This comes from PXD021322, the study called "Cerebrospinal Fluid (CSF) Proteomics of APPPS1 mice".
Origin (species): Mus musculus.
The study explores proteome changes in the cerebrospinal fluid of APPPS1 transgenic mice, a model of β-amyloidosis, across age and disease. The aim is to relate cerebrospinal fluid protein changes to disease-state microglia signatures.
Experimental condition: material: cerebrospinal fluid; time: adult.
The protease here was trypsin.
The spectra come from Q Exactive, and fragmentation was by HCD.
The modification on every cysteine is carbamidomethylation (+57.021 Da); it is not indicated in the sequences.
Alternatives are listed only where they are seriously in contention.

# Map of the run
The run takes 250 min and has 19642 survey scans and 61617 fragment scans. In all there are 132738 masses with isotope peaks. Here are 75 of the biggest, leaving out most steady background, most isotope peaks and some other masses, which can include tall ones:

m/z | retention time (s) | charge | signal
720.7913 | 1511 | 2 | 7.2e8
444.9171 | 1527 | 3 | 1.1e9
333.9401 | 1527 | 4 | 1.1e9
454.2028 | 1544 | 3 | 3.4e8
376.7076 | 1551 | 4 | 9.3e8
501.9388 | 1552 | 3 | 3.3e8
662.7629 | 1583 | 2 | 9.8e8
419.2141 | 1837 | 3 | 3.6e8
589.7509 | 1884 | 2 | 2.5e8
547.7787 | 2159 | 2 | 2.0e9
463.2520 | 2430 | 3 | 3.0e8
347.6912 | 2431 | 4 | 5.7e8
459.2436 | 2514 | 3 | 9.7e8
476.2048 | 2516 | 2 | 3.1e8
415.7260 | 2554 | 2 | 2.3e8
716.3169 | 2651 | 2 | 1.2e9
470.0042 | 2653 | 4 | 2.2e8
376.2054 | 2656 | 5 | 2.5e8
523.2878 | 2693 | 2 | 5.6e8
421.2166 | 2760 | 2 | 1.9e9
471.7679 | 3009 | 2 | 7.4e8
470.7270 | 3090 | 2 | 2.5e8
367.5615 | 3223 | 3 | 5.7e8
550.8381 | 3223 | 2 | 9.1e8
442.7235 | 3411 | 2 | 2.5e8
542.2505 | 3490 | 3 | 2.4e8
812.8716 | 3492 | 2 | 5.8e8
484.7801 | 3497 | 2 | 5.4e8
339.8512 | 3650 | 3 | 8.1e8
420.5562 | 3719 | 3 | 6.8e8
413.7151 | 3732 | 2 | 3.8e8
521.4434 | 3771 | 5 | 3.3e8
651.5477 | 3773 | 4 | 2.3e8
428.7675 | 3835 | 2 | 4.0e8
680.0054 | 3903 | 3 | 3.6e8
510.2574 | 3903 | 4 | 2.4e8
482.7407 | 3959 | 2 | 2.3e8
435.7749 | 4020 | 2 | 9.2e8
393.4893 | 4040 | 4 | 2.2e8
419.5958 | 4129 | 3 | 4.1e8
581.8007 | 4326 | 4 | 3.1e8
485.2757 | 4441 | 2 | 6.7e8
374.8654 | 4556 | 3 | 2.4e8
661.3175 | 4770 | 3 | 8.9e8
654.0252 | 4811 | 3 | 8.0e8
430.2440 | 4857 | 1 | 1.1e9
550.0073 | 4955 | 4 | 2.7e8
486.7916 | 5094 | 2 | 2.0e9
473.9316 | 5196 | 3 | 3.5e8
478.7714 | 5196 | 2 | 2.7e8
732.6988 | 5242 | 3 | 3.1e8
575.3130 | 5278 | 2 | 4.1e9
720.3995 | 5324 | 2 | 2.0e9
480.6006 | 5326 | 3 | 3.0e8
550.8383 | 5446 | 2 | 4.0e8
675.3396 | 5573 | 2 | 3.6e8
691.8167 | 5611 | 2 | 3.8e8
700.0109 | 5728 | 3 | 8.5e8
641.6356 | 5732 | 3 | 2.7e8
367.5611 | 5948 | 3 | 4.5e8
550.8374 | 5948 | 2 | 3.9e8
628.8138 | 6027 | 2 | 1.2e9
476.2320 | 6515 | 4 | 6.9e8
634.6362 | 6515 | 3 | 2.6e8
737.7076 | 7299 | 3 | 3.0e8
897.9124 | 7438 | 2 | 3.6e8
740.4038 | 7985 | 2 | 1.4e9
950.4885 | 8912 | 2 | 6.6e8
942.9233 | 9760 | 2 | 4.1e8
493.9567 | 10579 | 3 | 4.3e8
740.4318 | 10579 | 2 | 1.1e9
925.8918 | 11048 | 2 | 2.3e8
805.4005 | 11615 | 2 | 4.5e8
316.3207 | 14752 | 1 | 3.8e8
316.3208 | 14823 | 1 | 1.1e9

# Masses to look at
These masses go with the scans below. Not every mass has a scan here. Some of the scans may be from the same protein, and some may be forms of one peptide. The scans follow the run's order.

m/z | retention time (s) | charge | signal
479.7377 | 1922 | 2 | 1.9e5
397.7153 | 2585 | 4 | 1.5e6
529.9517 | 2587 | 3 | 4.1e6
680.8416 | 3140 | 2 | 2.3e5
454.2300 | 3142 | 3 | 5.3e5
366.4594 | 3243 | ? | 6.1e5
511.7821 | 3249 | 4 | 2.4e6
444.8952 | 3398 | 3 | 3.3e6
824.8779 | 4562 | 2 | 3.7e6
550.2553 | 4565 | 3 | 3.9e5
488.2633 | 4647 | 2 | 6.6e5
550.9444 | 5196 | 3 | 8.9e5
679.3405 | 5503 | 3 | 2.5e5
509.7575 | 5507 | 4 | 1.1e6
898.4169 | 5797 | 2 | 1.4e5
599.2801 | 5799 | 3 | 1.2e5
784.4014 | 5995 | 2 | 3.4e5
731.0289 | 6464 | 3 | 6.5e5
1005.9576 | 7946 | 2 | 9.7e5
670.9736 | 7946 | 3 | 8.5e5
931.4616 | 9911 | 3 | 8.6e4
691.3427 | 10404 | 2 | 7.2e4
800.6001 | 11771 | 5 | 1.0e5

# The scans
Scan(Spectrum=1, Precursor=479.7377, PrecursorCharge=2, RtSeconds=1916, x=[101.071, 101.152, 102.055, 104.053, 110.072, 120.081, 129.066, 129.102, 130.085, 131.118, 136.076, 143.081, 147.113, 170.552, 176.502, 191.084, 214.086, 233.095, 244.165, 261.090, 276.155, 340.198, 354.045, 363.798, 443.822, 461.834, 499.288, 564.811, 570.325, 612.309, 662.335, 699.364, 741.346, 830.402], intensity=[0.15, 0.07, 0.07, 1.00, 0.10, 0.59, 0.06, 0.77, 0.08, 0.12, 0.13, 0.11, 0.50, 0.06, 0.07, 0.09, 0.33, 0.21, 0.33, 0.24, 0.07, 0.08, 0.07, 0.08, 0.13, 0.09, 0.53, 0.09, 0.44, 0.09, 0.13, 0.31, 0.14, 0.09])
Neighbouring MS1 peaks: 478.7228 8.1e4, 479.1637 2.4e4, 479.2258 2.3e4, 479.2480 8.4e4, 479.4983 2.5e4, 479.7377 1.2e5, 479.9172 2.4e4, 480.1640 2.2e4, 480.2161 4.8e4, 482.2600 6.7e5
Fragment assignments:
101.071  a2
102.055  imm(E)
104.053  imm(M)
129.066  b2
129.102  y1-18
130.085  y1-17
147.113  y1
233.095  internal ME-28
244.165  y2
261.090  internal ME
499.288  y5
570.325  y6
699.364  y7
830.402  y8
Rank 1: GAMEAPGTPK
Match confidence: 0.99
Source protein: Proline-rich transmembrane protein 3 (Prrt3, Q6PE13)

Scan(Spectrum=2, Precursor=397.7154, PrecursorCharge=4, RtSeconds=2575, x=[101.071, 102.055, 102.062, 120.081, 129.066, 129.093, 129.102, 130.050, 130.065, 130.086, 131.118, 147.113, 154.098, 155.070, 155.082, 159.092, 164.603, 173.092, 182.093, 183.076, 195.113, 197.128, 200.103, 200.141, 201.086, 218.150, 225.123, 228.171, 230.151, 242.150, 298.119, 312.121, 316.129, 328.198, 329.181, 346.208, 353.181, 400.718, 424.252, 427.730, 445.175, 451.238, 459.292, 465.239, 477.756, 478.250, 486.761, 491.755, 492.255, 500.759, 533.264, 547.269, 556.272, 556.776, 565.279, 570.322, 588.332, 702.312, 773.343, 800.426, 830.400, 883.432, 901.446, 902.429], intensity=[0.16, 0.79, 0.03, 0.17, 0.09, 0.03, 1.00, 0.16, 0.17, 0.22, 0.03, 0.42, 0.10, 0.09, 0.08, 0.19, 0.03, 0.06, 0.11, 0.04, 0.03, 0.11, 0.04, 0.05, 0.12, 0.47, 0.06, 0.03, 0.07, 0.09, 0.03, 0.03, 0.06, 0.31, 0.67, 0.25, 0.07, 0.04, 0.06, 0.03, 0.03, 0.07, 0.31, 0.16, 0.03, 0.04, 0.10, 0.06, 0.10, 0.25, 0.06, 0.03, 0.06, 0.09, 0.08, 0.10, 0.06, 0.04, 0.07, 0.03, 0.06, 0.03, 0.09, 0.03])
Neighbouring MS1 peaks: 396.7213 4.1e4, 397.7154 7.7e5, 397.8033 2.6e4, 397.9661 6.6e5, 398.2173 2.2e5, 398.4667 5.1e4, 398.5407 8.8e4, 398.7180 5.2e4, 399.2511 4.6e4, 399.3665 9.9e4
Fragment assignments:
101.071  imm(Q)
102.055  imm(E)
129.102  y1-18
130.086  y1-17
147.113  y1
159.092  imm(W)
173.092  internal EA-28
183.076  internal EA-18
200.103  internal QA
200.141  y2-18
201.086  internal EA
218.150  y2
228.171  b2
230.151  y4^2
242.150  internal LQ
298.119  internal EW-18
316.129  internal EW
328.198  y3-18
329.181  y3-17
346.208  y3
400.718  b6^2
459.292  y4
465.239  b7^2
491.755  b8-18^2
500.759  b8^2
556.272  b9-18^2
556.776  b9-18^2 13C
565.279  b9^2
570.322  y5-18
588.332  y5
800.426  b6
Rank 1: VKKEWEEAELQAK
Match confidence: 0.99
Source protein: Amyloid beta precursor like protein 2 (Aplp2, Q06335)

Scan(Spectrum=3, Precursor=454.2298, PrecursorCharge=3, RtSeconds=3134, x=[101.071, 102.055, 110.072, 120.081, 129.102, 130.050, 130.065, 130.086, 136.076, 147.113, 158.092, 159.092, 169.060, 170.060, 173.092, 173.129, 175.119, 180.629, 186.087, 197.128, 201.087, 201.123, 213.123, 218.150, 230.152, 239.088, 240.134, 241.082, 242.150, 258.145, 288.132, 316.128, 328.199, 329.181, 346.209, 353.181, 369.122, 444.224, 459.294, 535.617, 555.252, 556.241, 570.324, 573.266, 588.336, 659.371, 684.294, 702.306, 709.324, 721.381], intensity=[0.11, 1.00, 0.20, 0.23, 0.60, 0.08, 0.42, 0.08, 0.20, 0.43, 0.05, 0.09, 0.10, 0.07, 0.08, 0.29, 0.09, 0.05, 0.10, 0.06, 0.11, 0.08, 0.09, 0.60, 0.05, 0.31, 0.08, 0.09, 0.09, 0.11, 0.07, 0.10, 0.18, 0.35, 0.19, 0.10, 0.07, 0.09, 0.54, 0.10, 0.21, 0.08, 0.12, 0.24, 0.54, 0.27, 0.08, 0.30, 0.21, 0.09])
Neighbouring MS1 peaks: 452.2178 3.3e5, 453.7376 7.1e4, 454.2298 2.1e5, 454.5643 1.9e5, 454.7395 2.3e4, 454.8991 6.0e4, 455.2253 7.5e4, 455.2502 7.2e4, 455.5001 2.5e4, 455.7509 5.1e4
Compared with scan 2, the neutral mass is about 227.16 Da lighter. The peaks in common include scan 2's y1, y2, y3, y4, y4^2 and y5. Moved by the same mass: that scan's b6 to 573.266 (b4 here).
Fragment assignments:
101.071  imm(Q)
102.055  imm(E)
129.102  y1-18
130.086  y1-17
147.113  y1
159.092  imm(W)
173.092  internal EA-28
201.087  internal EA
201.123  y2-17
218.150  y2
230.152  y4^2
240.134  b2-18
242.150  internal LQ
258.145  b2
288.132  internal EW-28
316.128  internal EW
328.199  y3-18
329.181  y3-17
346.209  y3
444.224  b3
459.294  y4
555.252  b4-18
556.241  b4-17
570.324  y5-18
573.266  b4
588.336  y5
659.371  y6
684.294  b5-18
702.306  b5
Rank 1: KEWEEAELQAK
Match confidence: 0.99
Source protein: Amyloid beta precursor like protein 2 (Aplp2, Q06335)

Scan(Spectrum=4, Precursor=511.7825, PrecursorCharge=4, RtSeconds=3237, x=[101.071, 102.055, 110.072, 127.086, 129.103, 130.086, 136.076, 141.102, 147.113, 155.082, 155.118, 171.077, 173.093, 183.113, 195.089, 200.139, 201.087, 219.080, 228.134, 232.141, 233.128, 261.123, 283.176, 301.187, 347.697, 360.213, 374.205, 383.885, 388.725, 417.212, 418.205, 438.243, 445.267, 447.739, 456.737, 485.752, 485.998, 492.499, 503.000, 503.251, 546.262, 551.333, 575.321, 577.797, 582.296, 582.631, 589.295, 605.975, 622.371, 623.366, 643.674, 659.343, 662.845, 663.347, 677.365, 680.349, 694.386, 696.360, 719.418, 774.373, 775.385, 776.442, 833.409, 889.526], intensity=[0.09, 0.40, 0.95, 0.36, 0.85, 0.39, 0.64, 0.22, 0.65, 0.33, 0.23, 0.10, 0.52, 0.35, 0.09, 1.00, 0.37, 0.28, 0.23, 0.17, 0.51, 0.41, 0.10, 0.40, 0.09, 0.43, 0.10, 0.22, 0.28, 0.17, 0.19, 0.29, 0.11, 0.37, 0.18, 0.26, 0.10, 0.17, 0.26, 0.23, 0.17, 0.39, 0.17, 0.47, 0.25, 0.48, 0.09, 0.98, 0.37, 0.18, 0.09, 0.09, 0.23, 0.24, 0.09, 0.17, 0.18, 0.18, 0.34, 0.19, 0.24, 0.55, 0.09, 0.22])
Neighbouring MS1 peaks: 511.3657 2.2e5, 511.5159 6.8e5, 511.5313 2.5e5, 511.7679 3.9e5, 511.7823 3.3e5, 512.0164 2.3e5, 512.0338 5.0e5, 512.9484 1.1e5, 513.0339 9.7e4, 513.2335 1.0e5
Fragment assignments:
102.055  imm(E)
110.072  imm(H)
127.086  internal GP-28
129.103  y1-18
130.086  y1-17
136.076  imm(Y)
147.113  y1
155.082  internal GP
173.093  a2
195.089  internal HG
201.087  b2
233.128  b5-18^2
261.123  internal PY
283.176  y3-18
301.187  y3
360.213  y7^2
374.205  internal PYL
383.885  y11^3
388.725  y8^2
438.243  y4
445.267  y9^2
447.739  b9^2
551.333  y5
575.321  y11^2
577.797  b11^2
622.371  y6
659.343  y13-18^2
662.845  b13^2
663.347  b13^2 13C
719.418  y7
776.442  y8
889.526  y9
Rank 1: AEGPKKPADPYLGPALHGPK via the M+1 peak
Match confidence: 0.99
Source protein: Proline-rich transmembrane protein 3 (Prrt3, Q6PE13)

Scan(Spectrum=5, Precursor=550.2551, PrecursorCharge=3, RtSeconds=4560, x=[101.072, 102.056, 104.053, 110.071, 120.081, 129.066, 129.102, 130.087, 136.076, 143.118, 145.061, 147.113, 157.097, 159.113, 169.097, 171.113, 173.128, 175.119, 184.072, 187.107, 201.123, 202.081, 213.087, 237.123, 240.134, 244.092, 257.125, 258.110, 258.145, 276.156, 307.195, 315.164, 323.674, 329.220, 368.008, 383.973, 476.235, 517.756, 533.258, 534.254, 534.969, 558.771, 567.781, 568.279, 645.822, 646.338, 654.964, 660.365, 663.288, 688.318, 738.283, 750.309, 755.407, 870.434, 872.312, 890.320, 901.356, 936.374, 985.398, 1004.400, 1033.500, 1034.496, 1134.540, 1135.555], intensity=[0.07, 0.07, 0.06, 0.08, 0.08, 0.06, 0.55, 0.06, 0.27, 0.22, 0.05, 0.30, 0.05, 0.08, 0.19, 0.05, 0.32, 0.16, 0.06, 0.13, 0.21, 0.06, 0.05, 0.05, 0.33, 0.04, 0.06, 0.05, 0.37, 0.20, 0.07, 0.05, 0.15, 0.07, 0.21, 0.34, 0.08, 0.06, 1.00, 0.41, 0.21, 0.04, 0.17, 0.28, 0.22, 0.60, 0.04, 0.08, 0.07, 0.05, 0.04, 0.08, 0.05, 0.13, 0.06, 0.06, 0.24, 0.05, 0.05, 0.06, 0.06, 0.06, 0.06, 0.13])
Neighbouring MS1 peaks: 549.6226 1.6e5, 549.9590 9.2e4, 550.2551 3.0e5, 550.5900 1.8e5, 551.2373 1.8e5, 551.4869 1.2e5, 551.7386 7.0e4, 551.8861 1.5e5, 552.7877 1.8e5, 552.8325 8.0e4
Fragment assignments:
101.072  imm(Q)
102.056  imm(E)
104.053  imm(M)
129.102  y1-18
130.087  y1-17
145.061  b2
147.113  y1
184.072  b3-18
202.081  b3
258.110  internal GAE
258.145  y2-18
276.156  y2
315.164  y6-17^2
323.674  y6^2
476.235  y4
533.258  y5
558.771  y11^2
646.338  y6
872.312  b10-18
890.320  b10
985.398  b11-18
Rank 1: GSGMAEQDGGLIGAEEK
Match confidence: 0.99
Source protein: Amyloid beta precursor like protein 2 (Aplp2, Q06335)

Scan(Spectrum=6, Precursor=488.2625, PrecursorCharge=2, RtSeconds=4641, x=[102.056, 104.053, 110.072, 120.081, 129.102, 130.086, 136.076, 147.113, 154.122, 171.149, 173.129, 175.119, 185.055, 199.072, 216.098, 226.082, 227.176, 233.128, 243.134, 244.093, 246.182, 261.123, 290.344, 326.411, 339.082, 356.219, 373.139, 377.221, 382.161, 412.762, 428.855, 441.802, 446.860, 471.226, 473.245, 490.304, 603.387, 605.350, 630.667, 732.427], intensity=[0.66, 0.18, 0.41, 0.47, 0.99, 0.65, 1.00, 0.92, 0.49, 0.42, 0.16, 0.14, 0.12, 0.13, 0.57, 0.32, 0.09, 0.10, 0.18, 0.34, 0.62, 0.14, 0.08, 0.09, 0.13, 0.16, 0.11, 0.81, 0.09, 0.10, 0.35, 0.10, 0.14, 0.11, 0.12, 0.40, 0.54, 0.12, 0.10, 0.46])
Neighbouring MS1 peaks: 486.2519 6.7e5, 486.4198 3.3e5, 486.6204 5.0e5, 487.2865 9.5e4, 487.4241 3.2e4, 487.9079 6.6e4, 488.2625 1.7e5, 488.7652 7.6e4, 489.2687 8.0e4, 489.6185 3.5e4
Fragment assignments:
102.056  imm(E)
104.053  imm(M)
129.102  y1-18
130.086  y1-17
147.113  y1
216.098  a2
226.082  b2-18
227.176  internal LI
243.134  internal EL
244.093  b2
246.182  y2
356.219  internal ELI
373.139  b3
377.221  y3
490.304  y4
603.387  y5
732.427  y6
Rank 1: NEELIMVK
Match confidence: 0.99
Source protein: Proline-rich transmembrane protein 3 (Prrt3, Q6PE13)

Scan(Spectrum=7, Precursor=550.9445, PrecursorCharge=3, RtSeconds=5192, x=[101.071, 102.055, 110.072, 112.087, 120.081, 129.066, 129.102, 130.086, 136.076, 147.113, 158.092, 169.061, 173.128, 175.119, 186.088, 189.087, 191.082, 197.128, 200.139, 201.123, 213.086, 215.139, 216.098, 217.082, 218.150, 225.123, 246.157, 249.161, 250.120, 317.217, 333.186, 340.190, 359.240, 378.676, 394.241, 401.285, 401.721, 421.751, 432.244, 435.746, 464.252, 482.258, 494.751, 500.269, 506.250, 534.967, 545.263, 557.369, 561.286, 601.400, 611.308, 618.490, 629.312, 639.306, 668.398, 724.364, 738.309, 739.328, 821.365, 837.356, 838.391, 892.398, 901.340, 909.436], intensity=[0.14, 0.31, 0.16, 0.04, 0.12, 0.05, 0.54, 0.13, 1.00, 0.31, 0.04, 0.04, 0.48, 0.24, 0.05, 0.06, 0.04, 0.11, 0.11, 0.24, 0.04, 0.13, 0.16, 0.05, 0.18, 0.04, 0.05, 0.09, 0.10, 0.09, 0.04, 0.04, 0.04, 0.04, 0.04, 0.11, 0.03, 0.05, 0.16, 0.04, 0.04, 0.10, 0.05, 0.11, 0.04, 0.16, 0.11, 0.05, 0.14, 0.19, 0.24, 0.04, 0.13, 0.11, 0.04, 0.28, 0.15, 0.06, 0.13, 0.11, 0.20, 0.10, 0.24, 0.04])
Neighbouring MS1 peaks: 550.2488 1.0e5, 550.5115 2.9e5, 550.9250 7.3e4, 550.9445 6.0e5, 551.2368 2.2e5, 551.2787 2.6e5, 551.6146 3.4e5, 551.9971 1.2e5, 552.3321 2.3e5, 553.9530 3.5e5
Fragment assignments:
102.055  a1
129.102  y1-18
130.086  y1-17
136.076  imm(Y)
147.113  y1
158.092  internal AN-28
186.088  internal AN
200.139  y2-18
201.123  y2-17
215.139  a2
218.150  y2
225.123  b2-18
317.217  y3
432.244  y4
482.258  b4-18
500.269  b4
545.263  precursor-17^3
561.286  y5
611.308  b5-18
629.312  b5
821.365  y7-17
838.391  y7
892.398  y8-17
909.436  y8
Rank 1: EIKEEIANYEDVAK
Match confidence: 0.99
Source protein: Carboxypeptidase Q (Cpq, Q9WVJ3)

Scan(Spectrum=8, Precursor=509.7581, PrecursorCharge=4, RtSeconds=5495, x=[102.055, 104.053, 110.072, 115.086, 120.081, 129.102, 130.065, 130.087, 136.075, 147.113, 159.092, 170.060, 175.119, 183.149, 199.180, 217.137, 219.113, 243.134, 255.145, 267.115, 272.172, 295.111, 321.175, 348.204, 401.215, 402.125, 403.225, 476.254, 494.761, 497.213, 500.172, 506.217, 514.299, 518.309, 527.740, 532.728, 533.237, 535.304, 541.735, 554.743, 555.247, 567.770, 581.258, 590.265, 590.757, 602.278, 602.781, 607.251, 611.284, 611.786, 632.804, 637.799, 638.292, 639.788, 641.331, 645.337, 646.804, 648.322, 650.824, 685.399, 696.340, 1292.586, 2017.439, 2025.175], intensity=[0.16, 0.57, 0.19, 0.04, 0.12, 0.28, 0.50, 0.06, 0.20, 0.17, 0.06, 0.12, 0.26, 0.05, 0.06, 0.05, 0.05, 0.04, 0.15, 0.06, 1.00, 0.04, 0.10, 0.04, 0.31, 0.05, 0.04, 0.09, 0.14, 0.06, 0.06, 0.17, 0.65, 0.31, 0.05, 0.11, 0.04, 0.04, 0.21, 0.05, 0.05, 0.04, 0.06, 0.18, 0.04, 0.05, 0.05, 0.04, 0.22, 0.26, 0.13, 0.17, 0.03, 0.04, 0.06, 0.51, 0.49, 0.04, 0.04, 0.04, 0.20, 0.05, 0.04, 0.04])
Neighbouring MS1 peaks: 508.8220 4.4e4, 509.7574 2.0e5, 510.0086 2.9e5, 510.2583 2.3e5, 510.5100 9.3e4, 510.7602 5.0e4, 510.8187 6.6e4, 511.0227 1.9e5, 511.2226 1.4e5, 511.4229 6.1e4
Fragment assignments:
102.055  imm(E)
104.053  imm(M)
110.072  imm(H)
159.092  imm(W)
175.119  y1
183.149  a2
243.134  internal LE
255.145  y2-17
272.172  y2
348.204  b3
401.215  y3
514.299  y4
567.770  b9^2
602.278  b10-18^2
602.781  b10-17^2
611.284  b10^2
611.786  b10^2 13C
637.799  b11-18^2
638.292  b11-17^2
645.337  y5
646.804  b11^2
696.340  b12^2
1292.586  b11
Rank 1: IPHWERGEESAVMLEPR
Match confidence: 0.99
Source protein: Carboxypeptidase Q (Cpq, Q9WVJ3)

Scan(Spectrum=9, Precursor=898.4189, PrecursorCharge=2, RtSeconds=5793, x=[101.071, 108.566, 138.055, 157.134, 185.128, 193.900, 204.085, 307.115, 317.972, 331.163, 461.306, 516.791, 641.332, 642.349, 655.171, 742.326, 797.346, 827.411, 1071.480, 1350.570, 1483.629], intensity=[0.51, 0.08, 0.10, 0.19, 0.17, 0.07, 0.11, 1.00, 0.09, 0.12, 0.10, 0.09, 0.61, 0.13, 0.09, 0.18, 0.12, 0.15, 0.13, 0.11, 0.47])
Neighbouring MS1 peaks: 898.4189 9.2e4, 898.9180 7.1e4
Fragment assignments:
101.071  imm(Q)
157.134  a2
185.128  b2
331.163  y3
641.332  y6
742.326  y13^2
797.346  y14-18^2
827.411  y7
1071.480  y9
1483.629  y13
Rank 1: ALQPDEAEDWPGRPQS
Match confidence: 0.90
Source protein: Proline-rich transmembrane protein 3 (Prrt3, Q6PE13)

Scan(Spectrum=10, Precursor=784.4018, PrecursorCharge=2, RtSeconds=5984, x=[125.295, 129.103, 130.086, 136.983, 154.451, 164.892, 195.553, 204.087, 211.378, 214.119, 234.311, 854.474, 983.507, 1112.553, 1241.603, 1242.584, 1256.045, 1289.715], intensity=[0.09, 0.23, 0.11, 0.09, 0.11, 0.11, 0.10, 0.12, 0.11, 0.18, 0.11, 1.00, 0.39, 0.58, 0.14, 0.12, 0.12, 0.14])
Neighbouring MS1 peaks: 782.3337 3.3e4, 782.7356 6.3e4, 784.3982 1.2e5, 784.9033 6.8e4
Fragment assignments:
129.103  a2
214.119  b3
854.474  y8
983.507  y9
1112.553  y10
1241.603  y11
Rank 1: VGGLEEEPESVGPLR
Match confidence: 0.90
Source protein: Amyloid beta precursor like protein 2 (Aplp2, Q06335)

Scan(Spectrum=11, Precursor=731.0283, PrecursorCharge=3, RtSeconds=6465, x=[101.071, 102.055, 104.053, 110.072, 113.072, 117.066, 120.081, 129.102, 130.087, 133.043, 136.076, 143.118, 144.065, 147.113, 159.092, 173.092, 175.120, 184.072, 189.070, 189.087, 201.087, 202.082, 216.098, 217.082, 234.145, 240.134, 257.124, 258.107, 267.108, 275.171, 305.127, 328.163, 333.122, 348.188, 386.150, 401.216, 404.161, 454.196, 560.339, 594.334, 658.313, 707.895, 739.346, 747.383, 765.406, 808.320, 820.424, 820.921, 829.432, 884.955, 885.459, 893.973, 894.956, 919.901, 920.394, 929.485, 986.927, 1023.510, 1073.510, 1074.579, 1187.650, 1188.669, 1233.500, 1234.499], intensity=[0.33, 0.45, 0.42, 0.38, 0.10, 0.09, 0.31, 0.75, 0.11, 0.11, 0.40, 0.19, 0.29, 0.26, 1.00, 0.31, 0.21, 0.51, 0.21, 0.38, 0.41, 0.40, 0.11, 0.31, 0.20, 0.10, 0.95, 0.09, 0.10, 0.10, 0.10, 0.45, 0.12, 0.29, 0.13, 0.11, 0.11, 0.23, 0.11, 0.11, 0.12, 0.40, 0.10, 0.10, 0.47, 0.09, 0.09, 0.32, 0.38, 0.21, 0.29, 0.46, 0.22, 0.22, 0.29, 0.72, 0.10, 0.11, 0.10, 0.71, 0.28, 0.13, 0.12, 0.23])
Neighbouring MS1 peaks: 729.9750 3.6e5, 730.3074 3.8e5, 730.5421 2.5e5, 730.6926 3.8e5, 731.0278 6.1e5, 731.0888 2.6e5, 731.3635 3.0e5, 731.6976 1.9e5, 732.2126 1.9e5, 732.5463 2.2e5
Fragment assignments:
101.071  imm(Q)
102.055  imm(E)
104.053  imm(M)
117.066  a2
129.102  y1-18
130.087  y1-17
147.113  y1
173.092  internal AE-28
184.072  b3-18
189.070  internal GM
201.087  internal AE
202.082  b3
234.145  y2
258.107  internal EQ
305.127  a4
333.122  b4
348.188  y3
386.150  b5-18
404.161  b5
560.339  y5
594.334  y11^2
707.895  y14^2
765.406  y15^2
820.921  y16-17^2
829.432  y16^2
884.955  y17-18^2
885.459  y17-18^2 13C
929.485  y18^2
1023.510  y20^2
1074.579  y10
1187.650  y11
Rank 1: GSGMAEQDGGLIGAEEKVINSK via the M+1 peak
Match confidence: 0.99
Source protein: Amyloid beta precursor like protein 2 (Aplp2, Q06335)

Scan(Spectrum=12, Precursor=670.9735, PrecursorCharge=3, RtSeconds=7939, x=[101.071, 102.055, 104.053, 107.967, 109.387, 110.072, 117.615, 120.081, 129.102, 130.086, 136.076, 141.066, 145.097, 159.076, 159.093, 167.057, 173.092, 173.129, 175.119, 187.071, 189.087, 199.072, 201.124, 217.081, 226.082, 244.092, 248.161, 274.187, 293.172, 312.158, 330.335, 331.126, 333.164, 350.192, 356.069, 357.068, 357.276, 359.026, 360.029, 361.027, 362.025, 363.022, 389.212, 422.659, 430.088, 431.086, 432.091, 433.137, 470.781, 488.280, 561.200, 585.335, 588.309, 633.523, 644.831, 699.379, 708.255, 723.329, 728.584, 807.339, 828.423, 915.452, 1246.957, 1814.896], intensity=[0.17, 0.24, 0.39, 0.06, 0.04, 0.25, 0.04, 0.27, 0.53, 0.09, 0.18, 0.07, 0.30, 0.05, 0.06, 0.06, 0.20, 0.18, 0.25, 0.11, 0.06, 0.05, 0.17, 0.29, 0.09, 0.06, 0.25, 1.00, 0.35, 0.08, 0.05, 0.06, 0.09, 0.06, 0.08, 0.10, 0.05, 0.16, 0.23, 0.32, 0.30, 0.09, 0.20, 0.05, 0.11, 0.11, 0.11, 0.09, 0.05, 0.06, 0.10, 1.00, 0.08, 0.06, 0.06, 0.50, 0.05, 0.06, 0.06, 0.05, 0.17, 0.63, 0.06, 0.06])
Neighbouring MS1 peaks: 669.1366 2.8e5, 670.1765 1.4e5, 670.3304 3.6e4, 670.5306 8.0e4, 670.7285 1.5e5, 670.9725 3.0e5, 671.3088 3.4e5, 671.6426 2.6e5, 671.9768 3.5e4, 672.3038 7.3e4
Fragment assignments:
101.071  imm(Q)
102.055  imm(E)
104.053  imm(M)
120.081  imm(F)
159.076  a2
173.129  internal SI-28
175.119  y1
187.071  b2
189.087  internal TS
199.072  internal SE-18
201.124  internal SI
217.081  internal SE
244.092  internal DQ
274.187  y2
293.172  y5^2
331.126  internal SEN
350.192  y6^2
389.212  y3
433.137  b4
488.280  y4
561.200  b5
585.335  y5
699.379  y6
828.423  y7
915.452  y8
Rank 1: ADMDQFTSSISENPVDVR
Match confidence: 0.99
Source protein: Amyloid beta precursor like protein 2 (Aplp2, Q06335)

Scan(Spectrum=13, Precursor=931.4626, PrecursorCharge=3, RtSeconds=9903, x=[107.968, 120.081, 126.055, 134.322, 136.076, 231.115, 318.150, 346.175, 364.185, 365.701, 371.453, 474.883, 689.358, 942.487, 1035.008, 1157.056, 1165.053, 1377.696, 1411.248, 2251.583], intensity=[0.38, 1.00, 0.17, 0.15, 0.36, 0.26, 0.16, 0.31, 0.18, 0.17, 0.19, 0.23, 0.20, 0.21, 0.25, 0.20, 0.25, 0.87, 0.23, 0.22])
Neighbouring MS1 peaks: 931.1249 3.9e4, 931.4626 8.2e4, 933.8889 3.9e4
Fragment assignments:
120.081  imm(F)
136.076  imm(Y)
231.115  internal VM
346.175  b3-18
364.185  b3
689.358  y13^2
1035.008  y20^2
1165.053  y22^2
1377.696  y13
Rank 1: YSLVMEADSGTFLPTGLQFTGSDKAR via the M+1 peak
Match confidence: 0.60
Runners-up: another sequence or form [0.40]
Source protein: Carboxypeptidase Q (Cpq, Q9WVJ3), if the peptide is right

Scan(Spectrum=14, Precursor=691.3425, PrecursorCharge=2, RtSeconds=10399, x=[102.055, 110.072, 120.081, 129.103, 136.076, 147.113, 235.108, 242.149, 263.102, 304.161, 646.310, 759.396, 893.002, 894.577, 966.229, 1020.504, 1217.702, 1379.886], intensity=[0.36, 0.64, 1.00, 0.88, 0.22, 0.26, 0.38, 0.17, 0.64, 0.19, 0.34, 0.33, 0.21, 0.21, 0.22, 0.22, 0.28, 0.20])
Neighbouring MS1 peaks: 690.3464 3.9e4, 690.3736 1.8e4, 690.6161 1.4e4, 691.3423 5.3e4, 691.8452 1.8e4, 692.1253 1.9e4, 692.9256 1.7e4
Fragment assignments:
102.055  imm(E)
120.081  imm(F)
235.108  a2
263.102  b2
304.161  y2
646.310  y5
759.396  y6
1020.504  y8
Rank 1: DFVNFILNDER
Match confidence: 0.99
Source protein: Glucosaminyl (N-acetyl) transferase 2 (I blood group) (Gcnt2, Q7TPQ8)

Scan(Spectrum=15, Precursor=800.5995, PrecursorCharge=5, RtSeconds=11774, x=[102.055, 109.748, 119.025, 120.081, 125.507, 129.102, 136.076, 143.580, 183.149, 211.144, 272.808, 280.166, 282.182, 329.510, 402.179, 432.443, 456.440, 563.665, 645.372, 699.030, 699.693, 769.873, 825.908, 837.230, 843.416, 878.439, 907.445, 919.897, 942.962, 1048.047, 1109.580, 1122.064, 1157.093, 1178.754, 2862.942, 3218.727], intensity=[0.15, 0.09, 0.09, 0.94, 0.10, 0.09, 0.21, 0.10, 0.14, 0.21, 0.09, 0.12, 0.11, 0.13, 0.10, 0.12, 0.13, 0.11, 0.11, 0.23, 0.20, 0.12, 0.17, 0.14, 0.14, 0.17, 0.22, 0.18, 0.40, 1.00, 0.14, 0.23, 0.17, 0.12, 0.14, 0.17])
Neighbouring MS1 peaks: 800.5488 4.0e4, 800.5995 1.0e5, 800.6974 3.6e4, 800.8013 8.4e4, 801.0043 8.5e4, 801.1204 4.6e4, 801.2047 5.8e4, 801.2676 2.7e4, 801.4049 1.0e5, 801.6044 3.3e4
Fragment assignments:
102.055  imm(E)
120.081  imm(F)
136.076  imm(Y)
143.580  y2-18^2
183.149  internal PL-28
211.144  internal PL
282.182  internal PLA
699.030  y17^3
825.908  y13^2
843.416  b15^2
907.445  y14^2
942.962  y15^2
1048.047  y17^2
1157.093  y19^2
Rank 1: IQSHYITSPLSEEEAAFPLAYIMVIHKDFDTFER via the M+1 peak
Match confidence: 0.60
Runners-up: another sequence or form [0.40]
Source protein: Glucosaminyl (N-acetyl) transferase 2 (I blood group) (Gcnt2, Q7TPQ8), if the peptide is right

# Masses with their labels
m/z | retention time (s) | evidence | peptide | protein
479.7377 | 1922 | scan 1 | GAMEAPGTPK | Prrt3
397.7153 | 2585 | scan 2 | VKKEWEEAELQAK | Aplp2
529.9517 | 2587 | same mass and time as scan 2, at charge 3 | VKKEWEEAELQAK | Aplp2
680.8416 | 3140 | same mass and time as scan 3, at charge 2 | KEWEEAELQAK | Aplp2
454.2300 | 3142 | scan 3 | KEWEEAELQAK | Aplp2
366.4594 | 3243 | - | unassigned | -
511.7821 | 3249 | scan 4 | AEGPKKPADPYLGPALHGPK via the M+1 peak | Prrt3
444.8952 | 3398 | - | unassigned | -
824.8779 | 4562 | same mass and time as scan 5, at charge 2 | GSGMAEQDGGLIGAEEK | Aplp2
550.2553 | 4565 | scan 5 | GSGMAEQDGGLIGAEEK | Aplp2
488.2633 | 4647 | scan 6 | NEELIMVK | Prrt3
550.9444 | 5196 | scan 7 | EIKEEIANYEDVAK | Cpq
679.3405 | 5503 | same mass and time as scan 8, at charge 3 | IPHWERGEESAVMLEPR | Cpq
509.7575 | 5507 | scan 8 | IPHWERGEESAVMLEPR | Cpq
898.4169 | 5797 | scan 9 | ALQPDEAEDWPGRPQS | Prrt3
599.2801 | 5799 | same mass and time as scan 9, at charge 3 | ALQPDEAEDWPGRPQS | Prrt3
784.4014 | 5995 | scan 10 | VGGLEEEPESVGPLR | Aplp2
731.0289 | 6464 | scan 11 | GSGMAEQDGGLIGAEEKVINSK via the M+1 peak | Aplp2
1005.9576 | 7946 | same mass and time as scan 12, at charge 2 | ADMDQFTSSISENPVDVR | Aplp2
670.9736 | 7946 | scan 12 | ADMDQFTSSISENPVDVR | Aplp2
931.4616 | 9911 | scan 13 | YSLVMEADSGTFLPTGLQFTGSDKAR via the M+1 peak (uncertain) | Cpq, if the peptide is right
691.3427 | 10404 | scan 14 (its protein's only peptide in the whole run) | DFVNFILNDER | Gcnt2 (rests on one peptide)
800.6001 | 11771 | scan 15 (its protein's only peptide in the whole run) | IQSHYITSPLSEEEAAFPLAYIMVIHKDFDTFER via the M+1 peak (uncertain) | Gcnt2, if the peptide is right (rests on one peptide)

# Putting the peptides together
- Scans 1, 4, 6 and 9: 4 peptides of Proline-rich transmembrane protein 3 (Prrt3, Q6PE13). These scans cover residues 71-90, 176-183, 346-355 and 377-392 of its 971 residues.
- Scans 2, 3, 5, 10, 11 and 12: 6 peptides of Amyloid beta precursor like protein 2 (Aplp2, Q06335). These scans cover residues 352-364, 514-531, 569-590 and 615-629 of its 707 residues.
- Scans 7 and 8: 2 peptides of Carboxypeptidase Q (Cpq, Q9WVJ3). These scans cover residues 33-46 and 108-124 of its 470 residues. Scan 13 may belong here too.